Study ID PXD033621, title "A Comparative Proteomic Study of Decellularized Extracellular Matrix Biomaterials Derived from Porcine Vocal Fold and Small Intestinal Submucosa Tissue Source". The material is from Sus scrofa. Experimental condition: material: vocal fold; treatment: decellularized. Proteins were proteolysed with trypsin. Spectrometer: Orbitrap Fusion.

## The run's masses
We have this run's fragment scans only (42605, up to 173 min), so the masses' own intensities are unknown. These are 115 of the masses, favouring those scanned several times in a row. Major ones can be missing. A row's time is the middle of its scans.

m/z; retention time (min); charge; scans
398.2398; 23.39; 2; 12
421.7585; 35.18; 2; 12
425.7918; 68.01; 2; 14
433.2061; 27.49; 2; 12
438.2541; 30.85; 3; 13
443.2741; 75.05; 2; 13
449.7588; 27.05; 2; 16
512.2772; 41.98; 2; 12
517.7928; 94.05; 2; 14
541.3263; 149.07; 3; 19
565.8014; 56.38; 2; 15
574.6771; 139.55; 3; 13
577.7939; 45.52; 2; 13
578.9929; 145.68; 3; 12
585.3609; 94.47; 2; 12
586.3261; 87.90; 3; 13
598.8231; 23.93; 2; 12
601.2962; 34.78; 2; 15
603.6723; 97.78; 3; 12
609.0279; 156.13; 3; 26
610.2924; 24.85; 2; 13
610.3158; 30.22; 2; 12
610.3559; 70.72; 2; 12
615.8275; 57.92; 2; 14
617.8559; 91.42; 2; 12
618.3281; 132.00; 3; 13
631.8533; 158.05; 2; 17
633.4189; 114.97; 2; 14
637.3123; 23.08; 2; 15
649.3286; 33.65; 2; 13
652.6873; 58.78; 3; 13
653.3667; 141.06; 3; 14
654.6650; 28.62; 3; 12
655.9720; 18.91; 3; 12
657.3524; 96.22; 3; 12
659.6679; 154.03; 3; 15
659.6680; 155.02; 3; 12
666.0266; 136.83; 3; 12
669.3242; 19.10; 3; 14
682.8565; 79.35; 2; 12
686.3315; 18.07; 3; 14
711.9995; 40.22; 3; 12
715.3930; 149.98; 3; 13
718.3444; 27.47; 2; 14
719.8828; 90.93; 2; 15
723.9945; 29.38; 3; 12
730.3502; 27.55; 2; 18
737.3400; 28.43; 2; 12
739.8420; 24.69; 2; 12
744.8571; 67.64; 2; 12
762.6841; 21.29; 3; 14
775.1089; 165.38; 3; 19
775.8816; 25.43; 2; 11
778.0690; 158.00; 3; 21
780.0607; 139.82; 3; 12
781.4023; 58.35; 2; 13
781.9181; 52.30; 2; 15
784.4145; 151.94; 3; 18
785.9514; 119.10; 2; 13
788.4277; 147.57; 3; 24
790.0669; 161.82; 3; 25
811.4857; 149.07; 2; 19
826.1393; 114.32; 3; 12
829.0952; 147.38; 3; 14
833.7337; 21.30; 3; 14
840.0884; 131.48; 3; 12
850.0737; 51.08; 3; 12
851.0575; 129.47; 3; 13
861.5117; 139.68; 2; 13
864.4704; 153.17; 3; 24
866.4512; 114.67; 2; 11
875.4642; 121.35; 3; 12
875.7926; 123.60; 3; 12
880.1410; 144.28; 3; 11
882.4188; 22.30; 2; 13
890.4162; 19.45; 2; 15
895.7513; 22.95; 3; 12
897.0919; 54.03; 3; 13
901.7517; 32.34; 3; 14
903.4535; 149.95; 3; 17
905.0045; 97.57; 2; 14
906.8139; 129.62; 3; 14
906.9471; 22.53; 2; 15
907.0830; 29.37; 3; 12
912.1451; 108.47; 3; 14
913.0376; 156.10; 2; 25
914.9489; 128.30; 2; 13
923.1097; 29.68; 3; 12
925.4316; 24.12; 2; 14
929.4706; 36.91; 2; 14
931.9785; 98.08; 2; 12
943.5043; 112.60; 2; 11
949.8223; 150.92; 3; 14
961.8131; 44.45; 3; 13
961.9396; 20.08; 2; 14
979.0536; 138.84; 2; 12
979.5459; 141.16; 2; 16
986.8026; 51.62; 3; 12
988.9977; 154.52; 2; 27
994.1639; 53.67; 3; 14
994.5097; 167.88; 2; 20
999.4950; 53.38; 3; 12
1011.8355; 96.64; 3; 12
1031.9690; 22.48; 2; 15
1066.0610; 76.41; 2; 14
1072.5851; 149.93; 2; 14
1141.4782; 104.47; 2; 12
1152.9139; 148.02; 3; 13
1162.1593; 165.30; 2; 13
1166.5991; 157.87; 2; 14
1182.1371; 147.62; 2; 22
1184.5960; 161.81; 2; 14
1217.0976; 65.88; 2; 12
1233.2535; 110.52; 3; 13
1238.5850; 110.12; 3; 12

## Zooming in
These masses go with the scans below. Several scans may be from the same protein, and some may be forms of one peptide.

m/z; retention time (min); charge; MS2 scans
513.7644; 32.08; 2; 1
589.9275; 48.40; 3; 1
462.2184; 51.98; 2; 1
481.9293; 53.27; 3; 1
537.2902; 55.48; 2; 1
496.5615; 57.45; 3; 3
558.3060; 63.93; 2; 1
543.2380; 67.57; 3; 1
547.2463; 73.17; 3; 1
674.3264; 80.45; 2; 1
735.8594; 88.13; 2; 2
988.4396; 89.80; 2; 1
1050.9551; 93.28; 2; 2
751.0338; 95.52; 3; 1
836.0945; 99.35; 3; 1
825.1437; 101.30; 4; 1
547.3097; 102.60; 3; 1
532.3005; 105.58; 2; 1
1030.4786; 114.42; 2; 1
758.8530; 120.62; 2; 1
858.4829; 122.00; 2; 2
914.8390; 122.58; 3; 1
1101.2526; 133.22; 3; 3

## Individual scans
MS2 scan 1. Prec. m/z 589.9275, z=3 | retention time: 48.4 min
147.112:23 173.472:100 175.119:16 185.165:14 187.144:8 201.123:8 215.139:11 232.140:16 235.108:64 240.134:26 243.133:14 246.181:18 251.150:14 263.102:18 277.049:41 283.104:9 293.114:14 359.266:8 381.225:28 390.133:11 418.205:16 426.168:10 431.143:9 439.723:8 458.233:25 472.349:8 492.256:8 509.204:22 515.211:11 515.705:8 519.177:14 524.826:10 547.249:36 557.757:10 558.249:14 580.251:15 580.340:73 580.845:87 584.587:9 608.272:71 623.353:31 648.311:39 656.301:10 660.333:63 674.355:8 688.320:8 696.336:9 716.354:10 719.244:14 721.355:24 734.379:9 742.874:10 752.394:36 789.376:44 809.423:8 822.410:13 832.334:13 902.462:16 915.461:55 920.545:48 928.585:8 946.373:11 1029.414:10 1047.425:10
Putative peptide: FDM[Oxidation]HGDINTIVC[Carboxymethyl]NSK (almost certain, 99%)
Annotation:
- 147.112: y1
- 509.204: y4
- 608.272: y5
- 721.355: y6
- 822.410: y7
- 263.102: b2
- 719.244: b6
- 832.334: b7
- 946.373: b8
- 1047.425: b9
- 1029.414: b9-H2O
- 515.211: b9-H2O^2
- 515.705: b9-NH3^2
- 235.108: a2
Looks chimeric with: DFYELEPHK [z=2] - y3 381.225, b3 426.168, y5 623.353, y6 752.394, y7 915.461

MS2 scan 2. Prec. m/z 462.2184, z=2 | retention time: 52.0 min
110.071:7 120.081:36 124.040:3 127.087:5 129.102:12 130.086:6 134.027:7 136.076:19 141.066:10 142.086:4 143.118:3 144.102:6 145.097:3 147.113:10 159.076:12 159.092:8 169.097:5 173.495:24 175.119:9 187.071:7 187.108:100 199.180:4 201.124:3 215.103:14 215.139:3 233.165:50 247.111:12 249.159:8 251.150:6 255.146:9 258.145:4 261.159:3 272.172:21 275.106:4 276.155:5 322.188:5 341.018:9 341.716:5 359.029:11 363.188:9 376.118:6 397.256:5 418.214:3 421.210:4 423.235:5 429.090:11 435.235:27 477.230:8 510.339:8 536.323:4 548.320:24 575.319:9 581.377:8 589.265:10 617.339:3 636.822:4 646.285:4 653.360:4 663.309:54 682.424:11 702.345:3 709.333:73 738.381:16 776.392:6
Putative peptide: DVC[Carboxymethyl]LYPR (almost certain, 98%)
Annotation:
- 175.119: y1
- 272.172: y2
- 435.235: y3
- 548.320: y4
- 709.333: y5
- 215.103: b2
- 376.118: b3
- 255.146: y2-NH3
- 187.108: a2
- 136.076: immonium Y
Looks chimeric with: FIWNSEK [z=2] - y1 147.113, b2 261.159, y2 276.155, y3 363.188, y4 477.230, y5 663.309, y6 776.392

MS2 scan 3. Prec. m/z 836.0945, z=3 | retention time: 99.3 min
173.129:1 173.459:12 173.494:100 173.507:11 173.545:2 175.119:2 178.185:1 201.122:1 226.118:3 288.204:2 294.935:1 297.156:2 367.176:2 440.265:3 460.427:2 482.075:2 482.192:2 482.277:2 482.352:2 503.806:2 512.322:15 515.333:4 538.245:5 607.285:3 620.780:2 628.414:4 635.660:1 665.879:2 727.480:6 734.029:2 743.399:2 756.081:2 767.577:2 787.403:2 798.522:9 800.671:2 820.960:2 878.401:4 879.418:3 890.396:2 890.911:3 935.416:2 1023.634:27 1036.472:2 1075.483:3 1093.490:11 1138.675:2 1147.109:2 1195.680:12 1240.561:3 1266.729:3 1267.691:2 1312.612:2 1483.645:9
Putative peptide: AGTHPDALDGTGFAGDPQAVLQVIR (almost certain, 99%)
Annotation:
- 175.119: y1
- 288.204: y2
- 515.333: y4
- 628.414: y5
- 727.480: y6
- 798.522: y7
- 1023.634: y9
- 512.322: y9^2
- 1138.675: y10
- 1195.680: y11
- 1266.729: y12
- 367.176: b4
- 878.401: b9
- 935.416: b10
- 1036.472: b11
- 1093.490: b12
- 1240.561: b13
- 620.780: b13^2
- 1483.645: b16
- 890.396: b19^2
- 503.806: y9-NH3^2
- 1075.483: b12-H2O
- 538.245: b12-H2O^2
- 226.118: int PQ
- 297.156: int PQA

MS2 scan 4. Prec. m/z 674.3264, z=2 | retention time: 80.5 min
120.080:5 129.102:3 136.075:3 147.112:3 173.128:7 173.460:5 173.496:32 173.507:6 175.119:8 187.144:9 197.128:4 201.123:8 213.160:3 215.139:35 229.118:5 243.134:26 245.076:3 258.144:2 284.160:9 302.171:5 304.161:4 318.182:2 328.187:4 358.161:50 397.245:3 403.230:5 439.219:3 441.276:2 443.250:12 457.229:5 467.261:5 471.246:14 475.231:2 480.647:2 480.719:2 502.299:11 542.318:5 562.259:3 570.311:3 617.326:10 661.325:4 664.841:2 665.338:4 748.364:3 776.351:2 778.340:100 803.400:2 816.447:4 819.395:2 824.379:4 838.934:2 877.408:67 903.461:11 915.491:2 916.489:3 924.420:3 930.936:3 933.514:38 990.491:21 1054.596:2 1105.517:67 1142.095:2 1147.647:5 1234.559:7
Putative peptide: LEDLVC[Carboxymethyl]DVVER (almost certain, 99%)
Annotation:
- 175.119: y1
- 304.161: y2
- 403.230: y3
- 502.299: y4
- 617.326: y5
- 778.340: y6
- 877.408: y7
- 990.491: y8
- 1105.517: y9
- 1234.559: y10
- 243.134: b2
- 358.161: b3
- 471.246: b4
- 570.311: b5
- 215.139: a2
- 443.250: a4
- 542.318: a5
- 201.123: int DL-CO
- 213.160: int LV
- 229.118: int DL
- 245.076: int ED
- 328.187: int DLV
- 457.229: int EDLV

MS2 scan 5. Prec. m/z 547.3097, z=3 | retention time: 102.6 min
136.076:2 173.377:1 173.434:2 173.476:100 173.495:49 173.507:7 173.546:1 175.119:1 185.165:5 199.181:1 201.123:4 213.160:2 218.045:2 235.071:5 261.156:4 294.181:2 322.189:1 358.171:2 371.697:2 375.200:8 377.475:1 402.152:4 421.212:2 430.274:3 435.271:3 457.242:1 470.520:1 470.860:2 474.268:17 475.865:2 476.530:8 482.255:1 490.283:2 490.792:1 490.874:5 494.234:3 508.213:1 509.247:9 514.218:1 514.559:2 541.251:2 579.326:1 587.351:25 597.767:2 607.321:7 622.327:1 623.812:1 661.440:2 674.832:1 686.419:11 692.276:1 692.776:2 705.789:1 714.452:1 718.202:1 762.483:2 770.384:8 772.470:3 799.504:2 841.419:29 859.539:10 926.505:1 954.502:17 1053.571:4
Putative peptide: RRLYPLASSHVGQR (highly likely, 85%)
Annotation:
- 175.119: y1
- 770.384: y7
- 841.419: y8
- 421.212: y8^2
- 954.502: y9
- 686.419: b5
- 799.504: b6
- 136.076: immonium Y

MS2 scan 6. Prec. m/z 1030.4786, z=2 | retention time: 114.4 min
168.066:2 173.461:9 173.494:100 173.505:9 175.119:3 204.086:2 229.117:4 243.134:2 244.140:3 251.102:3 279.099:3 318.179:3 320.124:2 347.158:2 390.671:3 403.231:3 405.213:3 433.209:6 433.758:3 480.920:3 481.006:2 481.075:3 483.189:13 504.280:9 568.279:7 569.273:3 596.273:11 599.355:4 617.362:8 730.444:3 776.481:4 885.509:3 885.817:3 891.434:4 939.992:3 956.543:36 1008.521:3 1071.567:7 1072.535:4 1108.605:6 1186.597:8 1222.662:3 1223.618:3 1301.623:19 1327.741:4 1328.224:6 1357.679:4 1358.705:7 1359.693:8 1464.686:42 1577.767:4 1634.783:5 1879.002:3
Putative peptide: YDFGIYDDDPEIITLDR (almost certain, 99%)
Annotation:
- 175.119: y1
- 403.231: y3
- 504.280: y4
- 617.362: y5
- 730.444: y6
- 956.543: y8
- 1071.567: y9
- 1186.597: y10
- 1301.623: y11
- 1464.686: y12
- 1577.767: y13
- 1634.783: y14
- 891.434: y15^2
- 279.099: b2
- 483.189: b4
- 596.273: b5
- 599.355: y5-H2O
- 251.102: a2
- 568.279: a5
- 229.117: int LD
- 243.134: int EI
- 318.179: int FGI
- 320.124: int DFG
- 433.209: int DFGI

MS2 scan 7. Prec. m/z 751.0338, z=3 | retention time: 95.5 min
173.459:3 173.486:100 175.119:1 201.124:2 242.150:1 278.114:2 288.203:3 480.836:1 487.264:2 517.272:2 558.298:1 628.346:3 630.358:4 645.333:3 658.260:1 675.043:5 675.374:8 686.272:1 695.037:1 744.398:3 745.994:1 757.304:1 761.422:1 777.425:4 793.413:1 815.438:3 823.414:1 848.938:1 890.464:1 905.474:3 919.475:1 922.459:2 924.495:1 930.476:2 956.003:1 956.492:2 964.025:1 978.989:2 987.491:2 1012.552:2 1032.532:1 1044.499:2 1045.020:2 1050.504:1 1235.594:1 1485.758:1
Putative peptide: YNNFQVHLDSQQFLNDLR (almost certain, 99%)
Annotation:
- 175.119: y1
- 288.203: y2
- 517.272: y4
- 630.358: y5
- 777.425: y6
- 905.474: y7
- 1235.594: y10
- 1485.758: y12
- 930.476: y15^2
- 987.491: y16^2
- 278.114: b2
- 978.989: y16-NH3^2

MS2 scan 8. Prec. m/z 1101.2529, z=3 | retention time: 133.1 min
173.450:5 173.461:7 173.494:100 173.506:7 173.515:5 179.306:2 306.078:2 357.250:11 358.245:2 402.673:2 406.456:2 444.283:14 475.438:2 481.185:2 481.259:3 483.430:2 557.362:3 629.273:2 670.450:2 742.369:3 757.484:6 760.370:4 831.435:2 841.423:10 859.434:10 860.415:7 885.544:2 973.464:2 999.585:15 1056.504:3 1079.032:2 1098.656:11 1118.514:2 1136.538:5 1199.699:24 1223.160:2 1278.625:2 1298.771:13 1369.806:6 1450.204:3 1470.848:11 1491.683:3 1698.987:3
Putative peptide: GGLGSGMSLVGGYGGPSGLGGITAVTVNQSLLSPLK (highly likely, 90%)
Annotation:
- 357.250: y3
- 444.283: y4
- 557.362: y5
- 670.450: y6
- 757.484: y7
- 885.544: y8
- 999.585: y9
- 1098.656: y10
- 1199.699: y11
- 1298.771: y12
- 1369.806: y13
- 1470.848: y14
- 760.370: b9
- 859.434: b10
- 973.464: b12
- 1136.538: b13
- 1491.683: b18
- 629.273: b8-H2O
- 841.423: b10-H2O
- 831.435: a10

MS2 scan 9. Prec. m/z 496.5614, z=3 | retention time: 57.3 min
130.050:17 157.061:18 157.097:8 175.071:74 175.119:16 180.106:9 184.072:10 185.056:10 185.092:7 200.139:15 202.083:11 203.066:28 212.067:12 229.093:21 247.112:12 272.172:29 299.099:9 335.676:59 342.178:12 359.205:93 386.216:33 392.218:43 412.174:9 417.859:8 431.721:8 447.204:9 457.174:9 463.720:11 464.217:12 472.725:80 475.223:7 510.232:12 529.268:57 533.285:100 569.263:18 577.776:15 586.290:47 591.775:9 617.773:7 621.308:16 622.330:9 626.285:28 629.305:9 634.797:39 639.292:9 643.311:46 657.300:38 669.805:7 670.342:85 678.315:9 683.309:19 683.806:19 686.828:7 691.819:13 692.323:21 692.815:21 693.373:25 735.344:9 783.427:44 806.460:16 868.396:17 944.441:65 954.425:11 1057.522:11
Putative peptide: DSNNLC[Carboxymethyl]LHFNPR (almost certain, 99%)
Annotation:
- 175.119: y1
- 272.172: y2
- 386.216: y3
- 533.285: y4
- 670.342: y5
- 335.676: y5^2
- 783.427: y6
- 392.218: y6^2
- 944.441: y7
- 472.725: y7^2
- 1057.522: y8
- 529.268: y8^2
- 586.290: y9^2
- 643.311: y10^2
- 686.828: y11^2
- 203.066: b2
- 464.217: y7-NH3^2
- 577.776: y9-NH3^2
- 634.797: y10-NH3^2
- 678.315: y11-NH3^2
- 185.056: b2-H2O
- 299.099: b3-H2O
- 175.071: a2
- 184.072: int SN-H2O
- 202.083: int SN
- 229.093: int NN
- 342.178: int NNL

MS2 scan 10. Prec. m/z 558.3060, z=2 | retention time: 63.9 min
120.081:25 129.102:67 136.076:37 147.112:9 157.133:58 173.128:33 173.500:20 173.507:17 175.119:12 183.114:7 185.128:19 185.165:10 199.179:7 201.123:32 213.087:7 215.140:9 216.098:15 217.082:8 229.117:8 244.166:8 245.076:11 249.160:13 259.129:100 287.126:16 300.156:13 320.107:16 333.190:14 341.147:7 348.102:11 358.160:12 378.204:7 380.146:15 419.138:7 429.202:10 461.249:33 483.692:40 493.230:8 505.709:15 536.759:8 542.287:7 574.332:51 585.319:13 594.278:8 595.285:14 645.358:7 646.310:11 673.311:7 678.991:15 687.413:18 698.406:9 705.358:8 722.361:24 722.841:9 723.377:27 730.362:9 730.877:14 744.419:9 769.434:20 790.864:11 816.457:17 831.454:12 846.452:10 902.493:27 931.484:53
Putative peptide: ALDELLQASR (almost certain, 99%)
Annotation:
- 175.119: y1
- 333.190: y3
- 461.249: y4
- 574.332: y5
- 687.413: y6
- 816.457: y7
- 931.484: y8
- 185.128: b2
- 300.156: b3
- 429.202: b4
- 542.287: b5
- 157.133: a2
- 358.160: int LDE

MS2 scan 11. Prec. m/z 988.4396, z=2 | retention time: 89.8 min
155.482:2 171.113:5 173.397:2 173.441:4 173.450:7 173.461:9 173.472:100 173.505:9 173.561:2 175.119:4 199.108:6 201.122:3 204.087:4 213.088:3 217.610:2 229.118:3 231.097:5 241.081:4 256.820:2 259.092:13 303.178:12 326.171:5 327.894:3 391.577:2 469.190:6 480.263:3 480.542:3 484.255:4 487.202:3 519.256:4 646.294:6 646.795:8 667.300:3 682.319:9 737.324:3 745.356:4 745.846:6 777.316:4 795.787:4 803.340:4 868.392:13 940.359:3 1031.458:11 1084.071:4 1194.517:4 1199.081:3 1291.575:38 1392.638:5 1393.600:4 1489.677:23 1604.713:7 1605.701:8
Putative peptide: EEIDPTPYYWYTDQR (almost certain, 99%)
Annotation:
- 175.119: y1
- 303.178: y2
- 519.256: y4
- 682.319: y5
- 868.392: y6
- 1031.458: y7
- 1194.517: y8
- 1291.575: y9
- 646.294: y9^2
- 1392.638: y10
- 1489.677: y11
- 745.356: y11^2
- 1604.713: y12
- 259.092: b2
- 487.202: b4
- 241.081: b2-H2O
- 469.190: b4-H2O
- 667.300: b6-H2O
- 231.097: a2
- 171.113: int PT-CO
- 199.108: int PT
- 201.122: int ID-CO
- 213.088: int DP
- 229.118: int ID
- 326.171: int IDP
- 646.795: y9^2 M+1

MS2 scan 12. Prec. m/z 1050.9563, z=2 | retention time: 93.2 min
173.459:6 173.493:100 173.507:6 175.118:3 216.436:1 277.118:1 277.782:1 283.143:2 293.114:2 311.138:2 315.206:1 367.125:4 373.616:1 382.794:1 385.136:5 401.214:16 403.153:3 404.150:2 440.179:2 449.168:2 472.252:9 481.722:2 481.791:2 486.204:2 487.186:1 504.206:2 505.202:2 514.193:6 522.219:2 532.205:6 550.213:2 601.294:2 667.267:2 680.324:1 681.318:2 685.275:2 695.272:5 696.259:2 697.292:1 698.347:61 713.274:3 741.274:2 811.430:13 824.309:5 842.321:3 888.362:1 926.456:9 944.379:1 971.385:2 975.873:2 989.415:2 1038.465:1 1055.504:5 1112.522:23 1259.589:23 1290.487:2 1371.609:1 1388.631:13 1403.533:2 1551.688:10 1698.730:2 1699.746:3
Putative peptide: EDGTFYEFGEDIPEAPER (almost certain, 99%)
Annotation:
- 175.118: y1
- 401.214: y3
- 472.252: y4
- 601.294: y5
- 698.347: y6
- 811.430: y7
- 926.456: y8
- 1055.504: y9
- 1112.522: y10
- 1259.589: y11
- 1388.631: y12
- 1551.688: y13
- 550.213: b5
- 713.274: b6
- 842.321: b7
- 1290.487: b11
- 681.318: y6-NH3
- 1038.465: y9-NH3
- 1371.609: y12-NH3
- 385.136: b4-H2O
- 532.205: b5-H2O
- 695.272: b6-H2O
- 824.309: b7-H2O
- 971.385: b8-H2O
- 522.219: a5
- 277.118: int EF
- 283.143: int FY-CO
- 293.114: int YE
- 311.138: int FY
- 440.179: int FYE
- 449.168: int FGED

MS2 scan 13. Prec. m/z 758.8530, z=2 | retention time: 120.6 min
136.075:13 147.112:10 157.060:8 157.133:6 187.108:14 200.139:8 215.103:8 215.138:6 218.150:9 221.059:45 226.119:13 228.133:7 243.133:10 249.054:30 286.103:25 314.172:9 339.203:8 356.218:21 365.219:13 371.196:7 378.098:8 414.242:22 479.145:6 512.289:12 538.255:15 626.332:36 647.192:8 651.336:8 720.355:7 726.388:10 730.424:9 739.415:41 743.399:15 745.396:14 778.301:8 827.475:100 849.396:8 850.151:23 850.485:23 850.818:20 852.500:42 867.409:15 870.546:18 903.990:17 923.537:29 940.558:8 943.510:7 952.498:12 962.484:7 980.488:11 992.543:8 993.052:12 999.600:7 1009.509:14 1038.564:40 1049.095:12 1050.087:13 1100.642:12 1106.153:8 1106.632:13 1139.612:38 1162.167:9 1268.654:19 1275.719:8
Putative peptide: SC[Carboxymethyl]ETDALINFFAK (almost certain, 99%)
Annotation:
- 147.112: y1
- 218.150: y2
- 365.219: y3
- 512.289: y4
- 626.332: y5
- 739.415: y6
- 852.500: y7
- 923.537: y8
- 1038.564: y9
- 1139.612: y10
- 1268.654: y11
- 249.054: b2
- 378.098: b3
- 479.145: b4
- 778.301: b7
- 200.139: y2-H2O
- 221.059: a2
Looks chimeric with: ELIIPPEVDLSEIPGAQVTVR [z=3] - b2 243.133, b3 356.218, y7 730.424, y8 827.475, y9 940.558

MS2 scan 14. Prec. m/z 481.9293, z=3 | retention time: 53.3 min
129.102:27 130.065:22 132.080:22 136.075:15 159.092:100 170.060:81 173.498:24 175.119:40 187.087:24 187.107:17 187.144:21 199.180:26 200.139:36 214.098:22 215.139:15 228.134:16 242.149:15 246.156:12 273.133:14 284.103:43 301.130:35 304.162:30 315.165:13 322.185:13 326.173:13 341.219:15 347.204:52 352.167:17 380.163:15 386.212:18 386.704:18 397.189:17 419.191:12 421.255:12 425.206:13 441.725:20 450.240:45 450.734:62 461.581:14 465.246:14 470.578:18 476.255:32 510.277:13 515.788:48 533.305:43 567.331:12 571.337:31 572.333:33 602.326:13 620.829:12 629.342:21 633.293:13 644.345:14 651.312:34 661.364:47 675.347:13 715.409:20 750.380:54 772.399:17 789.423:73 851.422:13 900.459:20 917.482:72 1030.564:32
Putative peptide: WNLLQQQK[Carboxymethyl]TAR (more likely than not, 75%)
Annotation:
- 175.119: y1
- 246.156: y2
- 347.204: y3
- 533.305: y4
- 661.364: y5
- 789.423: y6
- 917.482: y7
- 1030.564: y8
- 515.788: y8^2
- 572.333: y9^2
- 301.130: b2
- 772.399: y6-NH3
- 386.704: y6-NH3^2
- 900.459: y7-NH3
- 450.240: y7-H2O^2
- 450.734: y7-NH3^2
- 284.103: b2-NH3
- 397.189: b3-NH3
- 510.277: b4-NH3
- 273.133: a2
- 476.255: p-NH3^3
- 200.139: int NL-CO
- 228.134: int NL
- 242.149: int LQ
- 315.165: int QK[Carboxymethyl]
- 341.219: int NLL
- 159.092: immonium W

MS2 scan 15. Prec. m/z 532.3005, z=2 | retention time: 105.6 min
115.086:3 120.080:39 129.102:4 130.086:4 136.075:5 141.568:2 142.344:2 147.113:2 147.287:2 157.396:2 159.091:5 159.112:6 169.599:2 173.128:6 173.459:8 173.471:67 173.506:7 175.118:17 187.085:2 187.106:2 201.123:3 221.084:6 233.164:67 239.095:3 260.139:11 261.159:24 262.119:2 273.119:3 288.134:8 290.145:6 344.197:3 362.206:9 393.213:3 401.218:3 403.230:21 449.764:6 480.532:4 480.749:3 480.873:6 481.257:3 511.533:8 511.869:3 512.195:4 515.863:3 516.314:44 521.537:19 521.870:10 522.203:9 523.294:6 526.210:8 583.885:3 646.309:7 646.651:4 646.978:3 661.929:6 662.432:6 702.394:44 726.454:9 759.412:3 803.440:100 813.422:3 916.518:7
Putative peptide: FLTWILDR (almost certain, 99%)
Annotation:
- 175.118: y1
- 290.145: y2
- 403.230: y3
- 516.314: y4
- 702.394: y5
- 803.440: y6
- 916.518: y7
- 261.159: b2
- 362.206: b3
- 273.119: y2-NH3
- 393.213: y6-H2O^2
- 449.764: y7-H2O^2
- 344.197: b3-H2O
- 233.164: a2
- 523.294: p-H2O^2
- 260.139: int TW-CO
- 288.134: int TW
- 401.218: int LTW
- 120.080: immonium F
- 159.091: immonium W

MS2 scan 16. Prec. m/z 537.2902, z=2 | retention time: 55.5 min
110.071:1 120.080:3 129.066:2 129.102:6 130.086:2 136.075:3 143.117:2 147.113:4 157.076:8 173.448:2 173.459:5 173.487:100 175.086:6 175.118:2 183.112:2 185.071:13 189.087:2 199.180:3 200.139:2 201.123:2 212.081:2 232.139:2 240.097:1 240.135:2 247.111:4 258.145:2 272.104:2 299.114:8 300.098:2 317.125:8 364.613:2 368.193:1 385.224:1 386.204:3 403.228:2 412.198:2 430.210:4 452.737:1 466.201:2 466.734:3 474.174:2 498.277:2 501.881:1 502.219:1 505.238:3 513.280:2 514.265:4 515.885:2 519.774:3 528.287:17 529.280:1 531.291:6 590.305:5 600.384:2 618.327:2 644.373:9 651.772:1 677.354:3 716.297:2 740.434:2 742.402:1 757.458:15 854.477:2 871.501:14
Putative peptide: W[Oxidation]NLLQQQK (highly likely, 90%)
Annotation:
- 147.113: y1
- 403.228: y3
- 531.291: y4
- 644.373: y5
- 757.458: y6
- 871.501: y7
- 317.125: b2
- 430.210: b3
- 129.102: y1-H2O
- 130.086: y1-NH3
- 258.145: y2-NH3
- 386.204: y3-NH3
- 513.280: y4-H2O
- 514.265: y4-NH3
- 740.434: y6-NH3
- 854.477: y7-NH3
- 299.114: b2-H2O
- 300.098: b2-NH3
- 412.198: b3-H2O
- 175.086: a1
- 528.287: p-H2O^2

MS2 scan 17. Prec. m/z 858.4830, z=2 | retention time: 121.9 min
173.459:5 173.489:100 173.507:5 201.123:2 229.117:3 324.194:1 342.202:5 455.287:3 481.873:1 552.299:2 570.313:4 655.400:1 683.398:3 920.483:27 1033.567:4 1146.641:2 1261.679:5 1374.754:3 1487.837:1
Putative peptide: EVILDLIPYEAVSVR (highly likely, 90%)
Annotation:
- 920.483: y8
- 1033.567: y9
- 1146.641: y10
- 1261.679: y11
- 1374.754: y12
- 1487.837: y13
- 229.117: b2
- 342.202: b3
- 455.287: b4
- 570.313: b5
- 683.398: b6
- 324.194: b3-H2O
- 552.299: b5-H2O
- 201.123: a2
- 655.400: a6

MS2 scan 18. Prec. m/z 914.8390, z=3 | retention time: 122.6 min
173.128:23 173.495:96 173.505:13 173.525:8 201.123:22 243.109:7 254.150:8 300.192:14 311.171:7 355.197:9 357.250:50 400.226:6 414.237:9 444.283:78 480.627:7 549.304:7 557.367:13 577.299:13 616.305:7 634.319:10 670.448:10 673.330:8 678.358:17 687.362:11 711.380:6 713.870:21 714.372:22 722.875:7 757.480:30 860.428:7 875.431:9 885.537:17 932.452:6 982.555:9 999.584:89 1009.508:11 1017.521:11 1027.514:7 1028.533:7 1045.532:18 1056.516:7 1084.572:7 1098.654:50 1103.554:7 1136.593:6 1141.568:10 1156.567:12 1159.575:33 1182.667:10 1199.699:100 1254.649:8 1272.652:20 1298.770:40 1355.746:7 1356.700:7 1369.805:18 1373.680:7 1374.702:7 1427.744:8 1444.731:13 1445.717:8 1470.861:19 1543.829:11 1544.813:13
Against scan 8, the neutral mass is about 559.24 Da lighter. The peaks in common include that scan's y7, y8, y9, y10, y11, y12, y13 and y14. Moved by the same mass: that scan's b9 to 201.123 (b2 here), b10 to 300.192 (b3 here), b13 to 577.299 (b6 here), b18 to 932.452 (b11 here).
Putative peptide: SLVGGYGGPSGLGGITAVTVNQSLLSPLK (almost certain, 99%)
Annotation:
- 357.250: y3
- 444.283: y4
- 557.367: y5
- 670.448: y6
- 757.480: y7
- 885.537: y8
- 999.584: y9
- 1098.654: y10
- 1199.699: y11
- 1298.770: y12
- 1369.805: y13
- 1470.861: y14
- 201.123: b2
- 300.192: b3
- 414.237: b5
- 577.299: b6
- 634.319: b7
- 875.431: b10
- 932.452: b11
- 1045.532: b12
- 1159.575: b14
- 1272.652: b15
- 1444.731: b17
- 1543.829: b18
- 982.555: y9-NH3
- 1182.667: y11-NH3
- 616.305: b7-H2O
- 673.330: b8-H2O
- 1027.514: b12-H2O
- 1141.568: b14-H2O
- 1254.649: b15-H2O
- 173.128: a2
- 549.304: a6
- 243.109: int NQ
- 355.197: int PSGL

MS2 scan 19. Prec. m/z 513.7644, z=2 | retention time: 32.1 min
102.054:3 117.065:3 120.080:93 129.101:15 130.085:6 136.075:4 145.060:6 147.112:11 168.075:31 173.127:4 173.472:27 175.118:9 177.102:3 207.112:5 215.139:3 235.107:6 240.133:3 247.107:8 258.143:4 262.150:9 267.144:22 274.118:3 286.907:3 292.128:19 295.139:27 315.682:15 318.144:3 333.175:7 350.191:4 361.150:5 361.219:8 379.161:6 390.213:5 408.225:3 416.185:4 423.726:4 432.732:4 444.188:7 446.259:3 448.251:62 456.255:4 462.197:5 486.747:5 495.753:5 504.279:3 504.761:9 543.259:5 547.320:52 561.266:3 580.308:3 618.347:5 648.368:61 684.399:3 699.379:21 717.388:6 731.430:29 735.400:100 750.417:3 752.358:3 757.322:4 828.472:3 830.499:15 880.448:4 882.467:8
Putative peptide: SGFSTVSVSR (almost certain, 99%)
Annotation:
- 175.118: y1
- 262.150: y2
- 361.219: y3
- 448.251: y4
- 547.320: y5
- 648.368: y6
- 735.400: y7
- 882.467: y8
- 145.060: b2
- 292.128: b3
- 379.161: b4
- 315.682: y6-H2O^2
- 717.388: y7-H2O
- 432.732: y8-H2O^2
- 274.118: b3-H2O
- 361.150: b4-H2O
- 462.197: b5-H2O
- 561.266: b6-H2O
- 117.065: a2
- 504.761: p-H2O^2
- 207.112: int FS-CO
- 235.107: int FS
- 120.080: immonium F

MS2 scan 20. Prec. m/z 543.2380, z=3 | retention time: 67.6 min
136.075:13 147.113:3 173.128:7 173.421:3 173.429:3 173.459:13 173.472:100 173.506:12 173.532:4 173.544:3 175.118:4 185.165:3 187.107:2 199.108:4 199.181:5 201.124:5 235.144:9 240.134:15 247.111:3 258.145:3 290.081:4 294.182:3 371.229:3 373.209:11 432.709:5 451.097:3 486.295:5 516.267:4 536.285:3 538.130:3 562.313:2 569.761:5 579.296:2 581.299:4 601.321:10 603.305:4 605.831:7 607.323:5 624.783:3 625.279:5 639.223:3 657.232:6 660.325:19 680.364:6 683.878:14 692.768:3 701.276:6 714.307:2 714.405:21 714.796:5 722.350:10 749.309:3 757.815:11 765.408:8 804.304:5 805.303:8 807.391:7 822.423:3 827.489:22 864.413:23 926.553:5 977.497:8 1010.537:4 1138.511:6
Putative peptide: LSC[Carboxymethyl]QC[Carboxymethyl]LGFGSGHFR (almost certain, 99%)
Annotation:
- 175.118: y1
- 516.267: y4
- 603.305: y5
- 660.325: y6
- 807.391: y7
- 864.413: y8
- 432.709: y8^2
- 977.497: y9
- 1138.511: y10
- 569.761: y10^2
- 714.307: y12^2
- 757.815: y13^2
- 201.124: b2
- 624.783: y11-H2O^2
- 625.279: y11-NH3^2
- 749.309: y13-NH3^2
- 804.304: b7-NH3
- 173.128: a2
- 451.097: int C[Carboxymethyl]QC[Carboxymethyl]
- 538.130: int SC[Carboxymethyl]QC[Carboxymethyl]

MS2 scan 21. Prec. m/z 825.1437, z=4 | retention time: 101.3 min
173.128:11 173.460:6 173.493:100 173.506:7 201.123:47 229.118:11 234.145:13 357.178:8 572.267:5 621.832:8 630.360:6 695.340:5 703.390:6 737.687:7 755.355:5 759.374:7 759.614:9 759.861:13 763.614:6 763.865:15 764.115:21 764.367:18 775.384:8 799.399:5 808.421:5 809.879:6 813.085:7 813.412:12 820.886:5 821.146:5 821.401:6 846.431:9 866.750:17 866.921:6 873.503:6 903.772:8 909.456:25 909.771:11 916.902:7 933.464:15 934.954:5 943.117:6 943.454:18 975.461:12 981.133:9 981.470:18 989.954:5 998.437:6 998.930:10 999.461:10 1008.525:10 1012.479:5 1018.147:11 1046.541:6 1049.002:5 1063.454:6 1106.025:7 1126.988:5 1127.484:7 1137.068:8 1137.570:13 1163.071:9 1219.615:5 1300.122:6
Putative peptide: DIQNTQC[Carboxymethyl]LLNVEHLSAGC[Carboxymethyl]PHVTLQFADSK (almost certain, 99%)
Annotation:
- 234.145: y2
- 695.340: y6
- 808.421: y7
- 909.456: y8
- 1008.525: y9
- 621.832: y11^2
- 809.879: y15^2
- 934.954: y17^2
- 999.461: y18^2
- 1049.002: y19^2
- 1106.025: y20^2
- 737.687: y20^3
- 775.384: y21^3
- 813.085: y22^3
- 866.750: y23^3
- 943.117: y25^3
- 981.133: y26^3
- 229.118: b2
- 357.178: b3
- 572.267: b5
- 201.123: a2
- 820.886: p-NH3^4
- 813.412: y22^3 M+1
- 943.454: y25^3 M+1
- 981.470: y26^3 M+1

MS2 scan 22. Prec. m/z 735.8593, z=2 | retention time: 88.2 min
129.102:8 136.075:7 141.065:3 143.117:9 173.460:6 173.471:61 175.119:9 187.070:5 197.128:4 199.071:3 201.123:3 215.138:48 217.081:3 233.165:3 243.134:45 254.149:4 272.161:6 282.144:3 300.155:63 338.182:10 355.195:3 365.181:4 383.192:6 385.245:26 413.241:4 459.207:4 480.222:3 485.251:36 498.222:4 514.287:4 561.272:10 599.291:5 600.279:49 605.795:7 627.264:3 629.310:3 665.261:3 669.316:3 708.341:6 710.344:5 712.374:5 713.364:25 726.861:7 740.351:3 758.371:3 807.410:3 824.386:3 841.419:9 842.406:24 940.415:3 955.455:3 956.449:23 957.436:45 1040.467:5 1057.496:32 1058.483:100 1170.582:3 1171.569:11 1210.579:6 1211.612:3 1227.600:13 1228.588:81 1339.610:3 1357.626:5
Putative peptide: LEGLTDEIN[Deamidated]FYR (almost certain, 99%)
Annotation:
- 175.119: y1
- 338.182: y2
- 485.251: y3
- 600.279: y4
- 713.364: y5
- 842.406: y6
- 957.436: y7
- 1058.483: y8
- 1171.569: y9
- 1228.588: y10
- 1357.626: y11
- 243.134: b2
- 300.155: b3
- 413.241: b4
- 514.287: b5
- 629.310: b6
- 758.371: b7
- 824.386: y6-H2O
- 940.415: y7-NH3
- 1040.467: y8-H2O
- 1210.579: y10-H2O
- 605.795: y10-H2O^2
- 1339.610: y11-H2O
- 282.144: b3-H2O
- 740.351: b7-H2O
- 215.138: a2
- 272.161: a3
- 385.245: a4
- 726.861: p-H2O^2
- 187.070: int EG
- 199.071: int TD-H2O
- 217.081: int TD
- 459.207: int LTDE
- 136.075: immonium Y

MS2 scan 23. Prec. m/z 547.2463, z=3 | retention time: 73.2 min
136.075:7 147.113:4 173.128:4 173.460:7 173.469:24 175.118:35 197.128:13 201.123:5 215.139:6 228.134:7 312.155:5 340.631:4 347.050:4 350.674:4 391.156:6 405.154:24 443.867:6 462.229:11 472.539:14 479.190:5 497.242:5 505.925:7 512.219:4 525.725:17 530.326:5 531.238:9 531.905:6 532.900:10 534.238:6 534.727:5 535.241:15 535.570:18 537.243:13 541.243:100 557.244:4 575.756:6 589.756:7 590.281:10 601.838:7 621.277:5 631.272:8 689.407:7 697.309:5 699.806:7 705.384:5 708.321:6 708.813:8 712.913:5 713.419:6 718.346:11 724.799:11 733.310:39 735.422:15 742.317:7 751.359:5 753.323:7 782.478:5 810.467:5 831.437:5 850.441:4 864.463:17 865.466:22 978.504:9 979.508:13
Putative peptide: unidentified

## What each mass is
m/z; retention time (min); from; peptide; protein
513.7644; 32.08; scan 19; SGFSTVSVSR; Keratin, type II cytoskeletal 5 (A0A480ZYT5) (or a close relative)
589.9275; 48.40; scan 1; FDM[Oxidation]HGDINTIVC[Carboxymethyl]NSK; LGALS1
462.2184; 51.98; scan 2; DVC[Carboxymethyl]LYPR; NARS1
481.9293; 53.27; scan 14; WNLLQQQK[Carboxymethyl]TAR (uncertain); Keratin, type II cytoskeletal 8 (A0A480KAI2) (or a close relative), if the peptide is right
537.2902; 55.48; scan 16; W[Oxidation]NLLQQQK; Keratin, type II cytoskeletal 8 (A0A480KAI2) (or a close relative)
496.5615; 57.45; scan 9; DSNNLC[Carboxymethyl]LHFNPR; LGALS1
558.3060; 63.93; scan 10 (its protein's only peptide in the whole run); ALDELLQASR; PTX3 (rests on one peptide)
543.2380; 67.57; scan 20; LSC[Carboxymethyl]QC[Carboxymethyl]LGFGSGHFR; Fibronectin (A0A8D1YVG8)
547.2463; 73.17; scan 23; unknown; -
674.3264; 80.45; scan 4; LEDLVC[Carboxymethyl]DVVER; NARS1
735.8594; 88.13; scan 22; LEGLTDEIN[Deamidated]FYR; Keratin, type II cytoskeletal 8 (A0A480KAI2) (or a close relative)
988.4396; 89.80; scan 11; EEIDPTPYYWYTDQR; NARS1
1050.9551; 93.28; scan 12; EDGTFYEFGEDIPEAPER; NARS1
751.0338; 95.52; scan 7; YNNFQVHLDSQQFLNDLR; SEC24 homolog D, COPII coat complex component (A0A8D1FIV5)
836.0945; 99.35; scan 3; AGTHPDALDGTGFAGDPQAVLQVIR; Sulfhydryl oxidase (A0A8D0W3W3)
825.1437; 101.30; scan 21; DIQNTQC[Carboxymethyl]LLNVEHLSAGC[Carboxymethyl]PHVTLQFADSK; SND1
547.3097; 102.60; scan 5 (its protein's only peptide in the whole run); RRLYPLASSHVGQR; GTF3C2 (rests on one peptide)
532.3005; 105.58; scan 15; FLTWILDR; NARS1
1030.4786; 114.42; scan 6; YDFGIYDDDPEIITLDR; DNAJC10
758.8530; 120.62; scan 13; SC[Carboxymethyl]ETDALINFFAK; SEC24 homolog D, COPII coat complex component (A0A8D1FIV5)
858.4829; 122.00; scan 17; EVILDLIPYEAVSVR; Sulfhydryl oxidase (A0A8D0W3W3)
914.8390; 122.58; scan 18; SLVGGYGGPSGLGGITAVTVNQSLLSPLK; Keratin, type II cytoskeletal 8 (A0A480KAI2) (or a close relative)
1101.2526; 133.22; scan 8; GGLGSGMSLVGGYGGPSGLGGITAVTVNQSLLSPLK; Keratin, type II cytoskeletal 8 (A0A480KAI2) (or a close relative)

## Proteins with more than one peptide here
- Scans 1 and 9: 2 peptides of Galectin-1 (LGALS1, Q49I35). These scans cover residues 38-64 of its 135 residues.
- Scans 2, 4, 11, 12 and 15: 5 peptides of Asparagine--tRNA ligase, cytoplasmic (NARS1, A0A4X1U3D2). These scans cover residues 365-375, 419-436, 503-517, 534-541 and 546-552 of its 559 residues.
- Scans 3 and 17: 2 peptides of Sulfhydryl oxidase (A0A8D0W3W3). These scans cover residues 226-240 and 444-468 of its 701 residues.
- Scans 7 and 13: 2 peptides of SEC24 homolog D, COPII coat complex component (A0A8D1FIV5). These scans cover residues 662-679 and 780-792 of its 1087 residues.
- Scans 8, 16, 18 and 22: 4 peptides of Keratin, type II cytoskeletal 8 (A0A480KAI2). These scans cover residues 85-120, 166-173 and 257-268 of its 524 residues. Scan 14 may belong here too.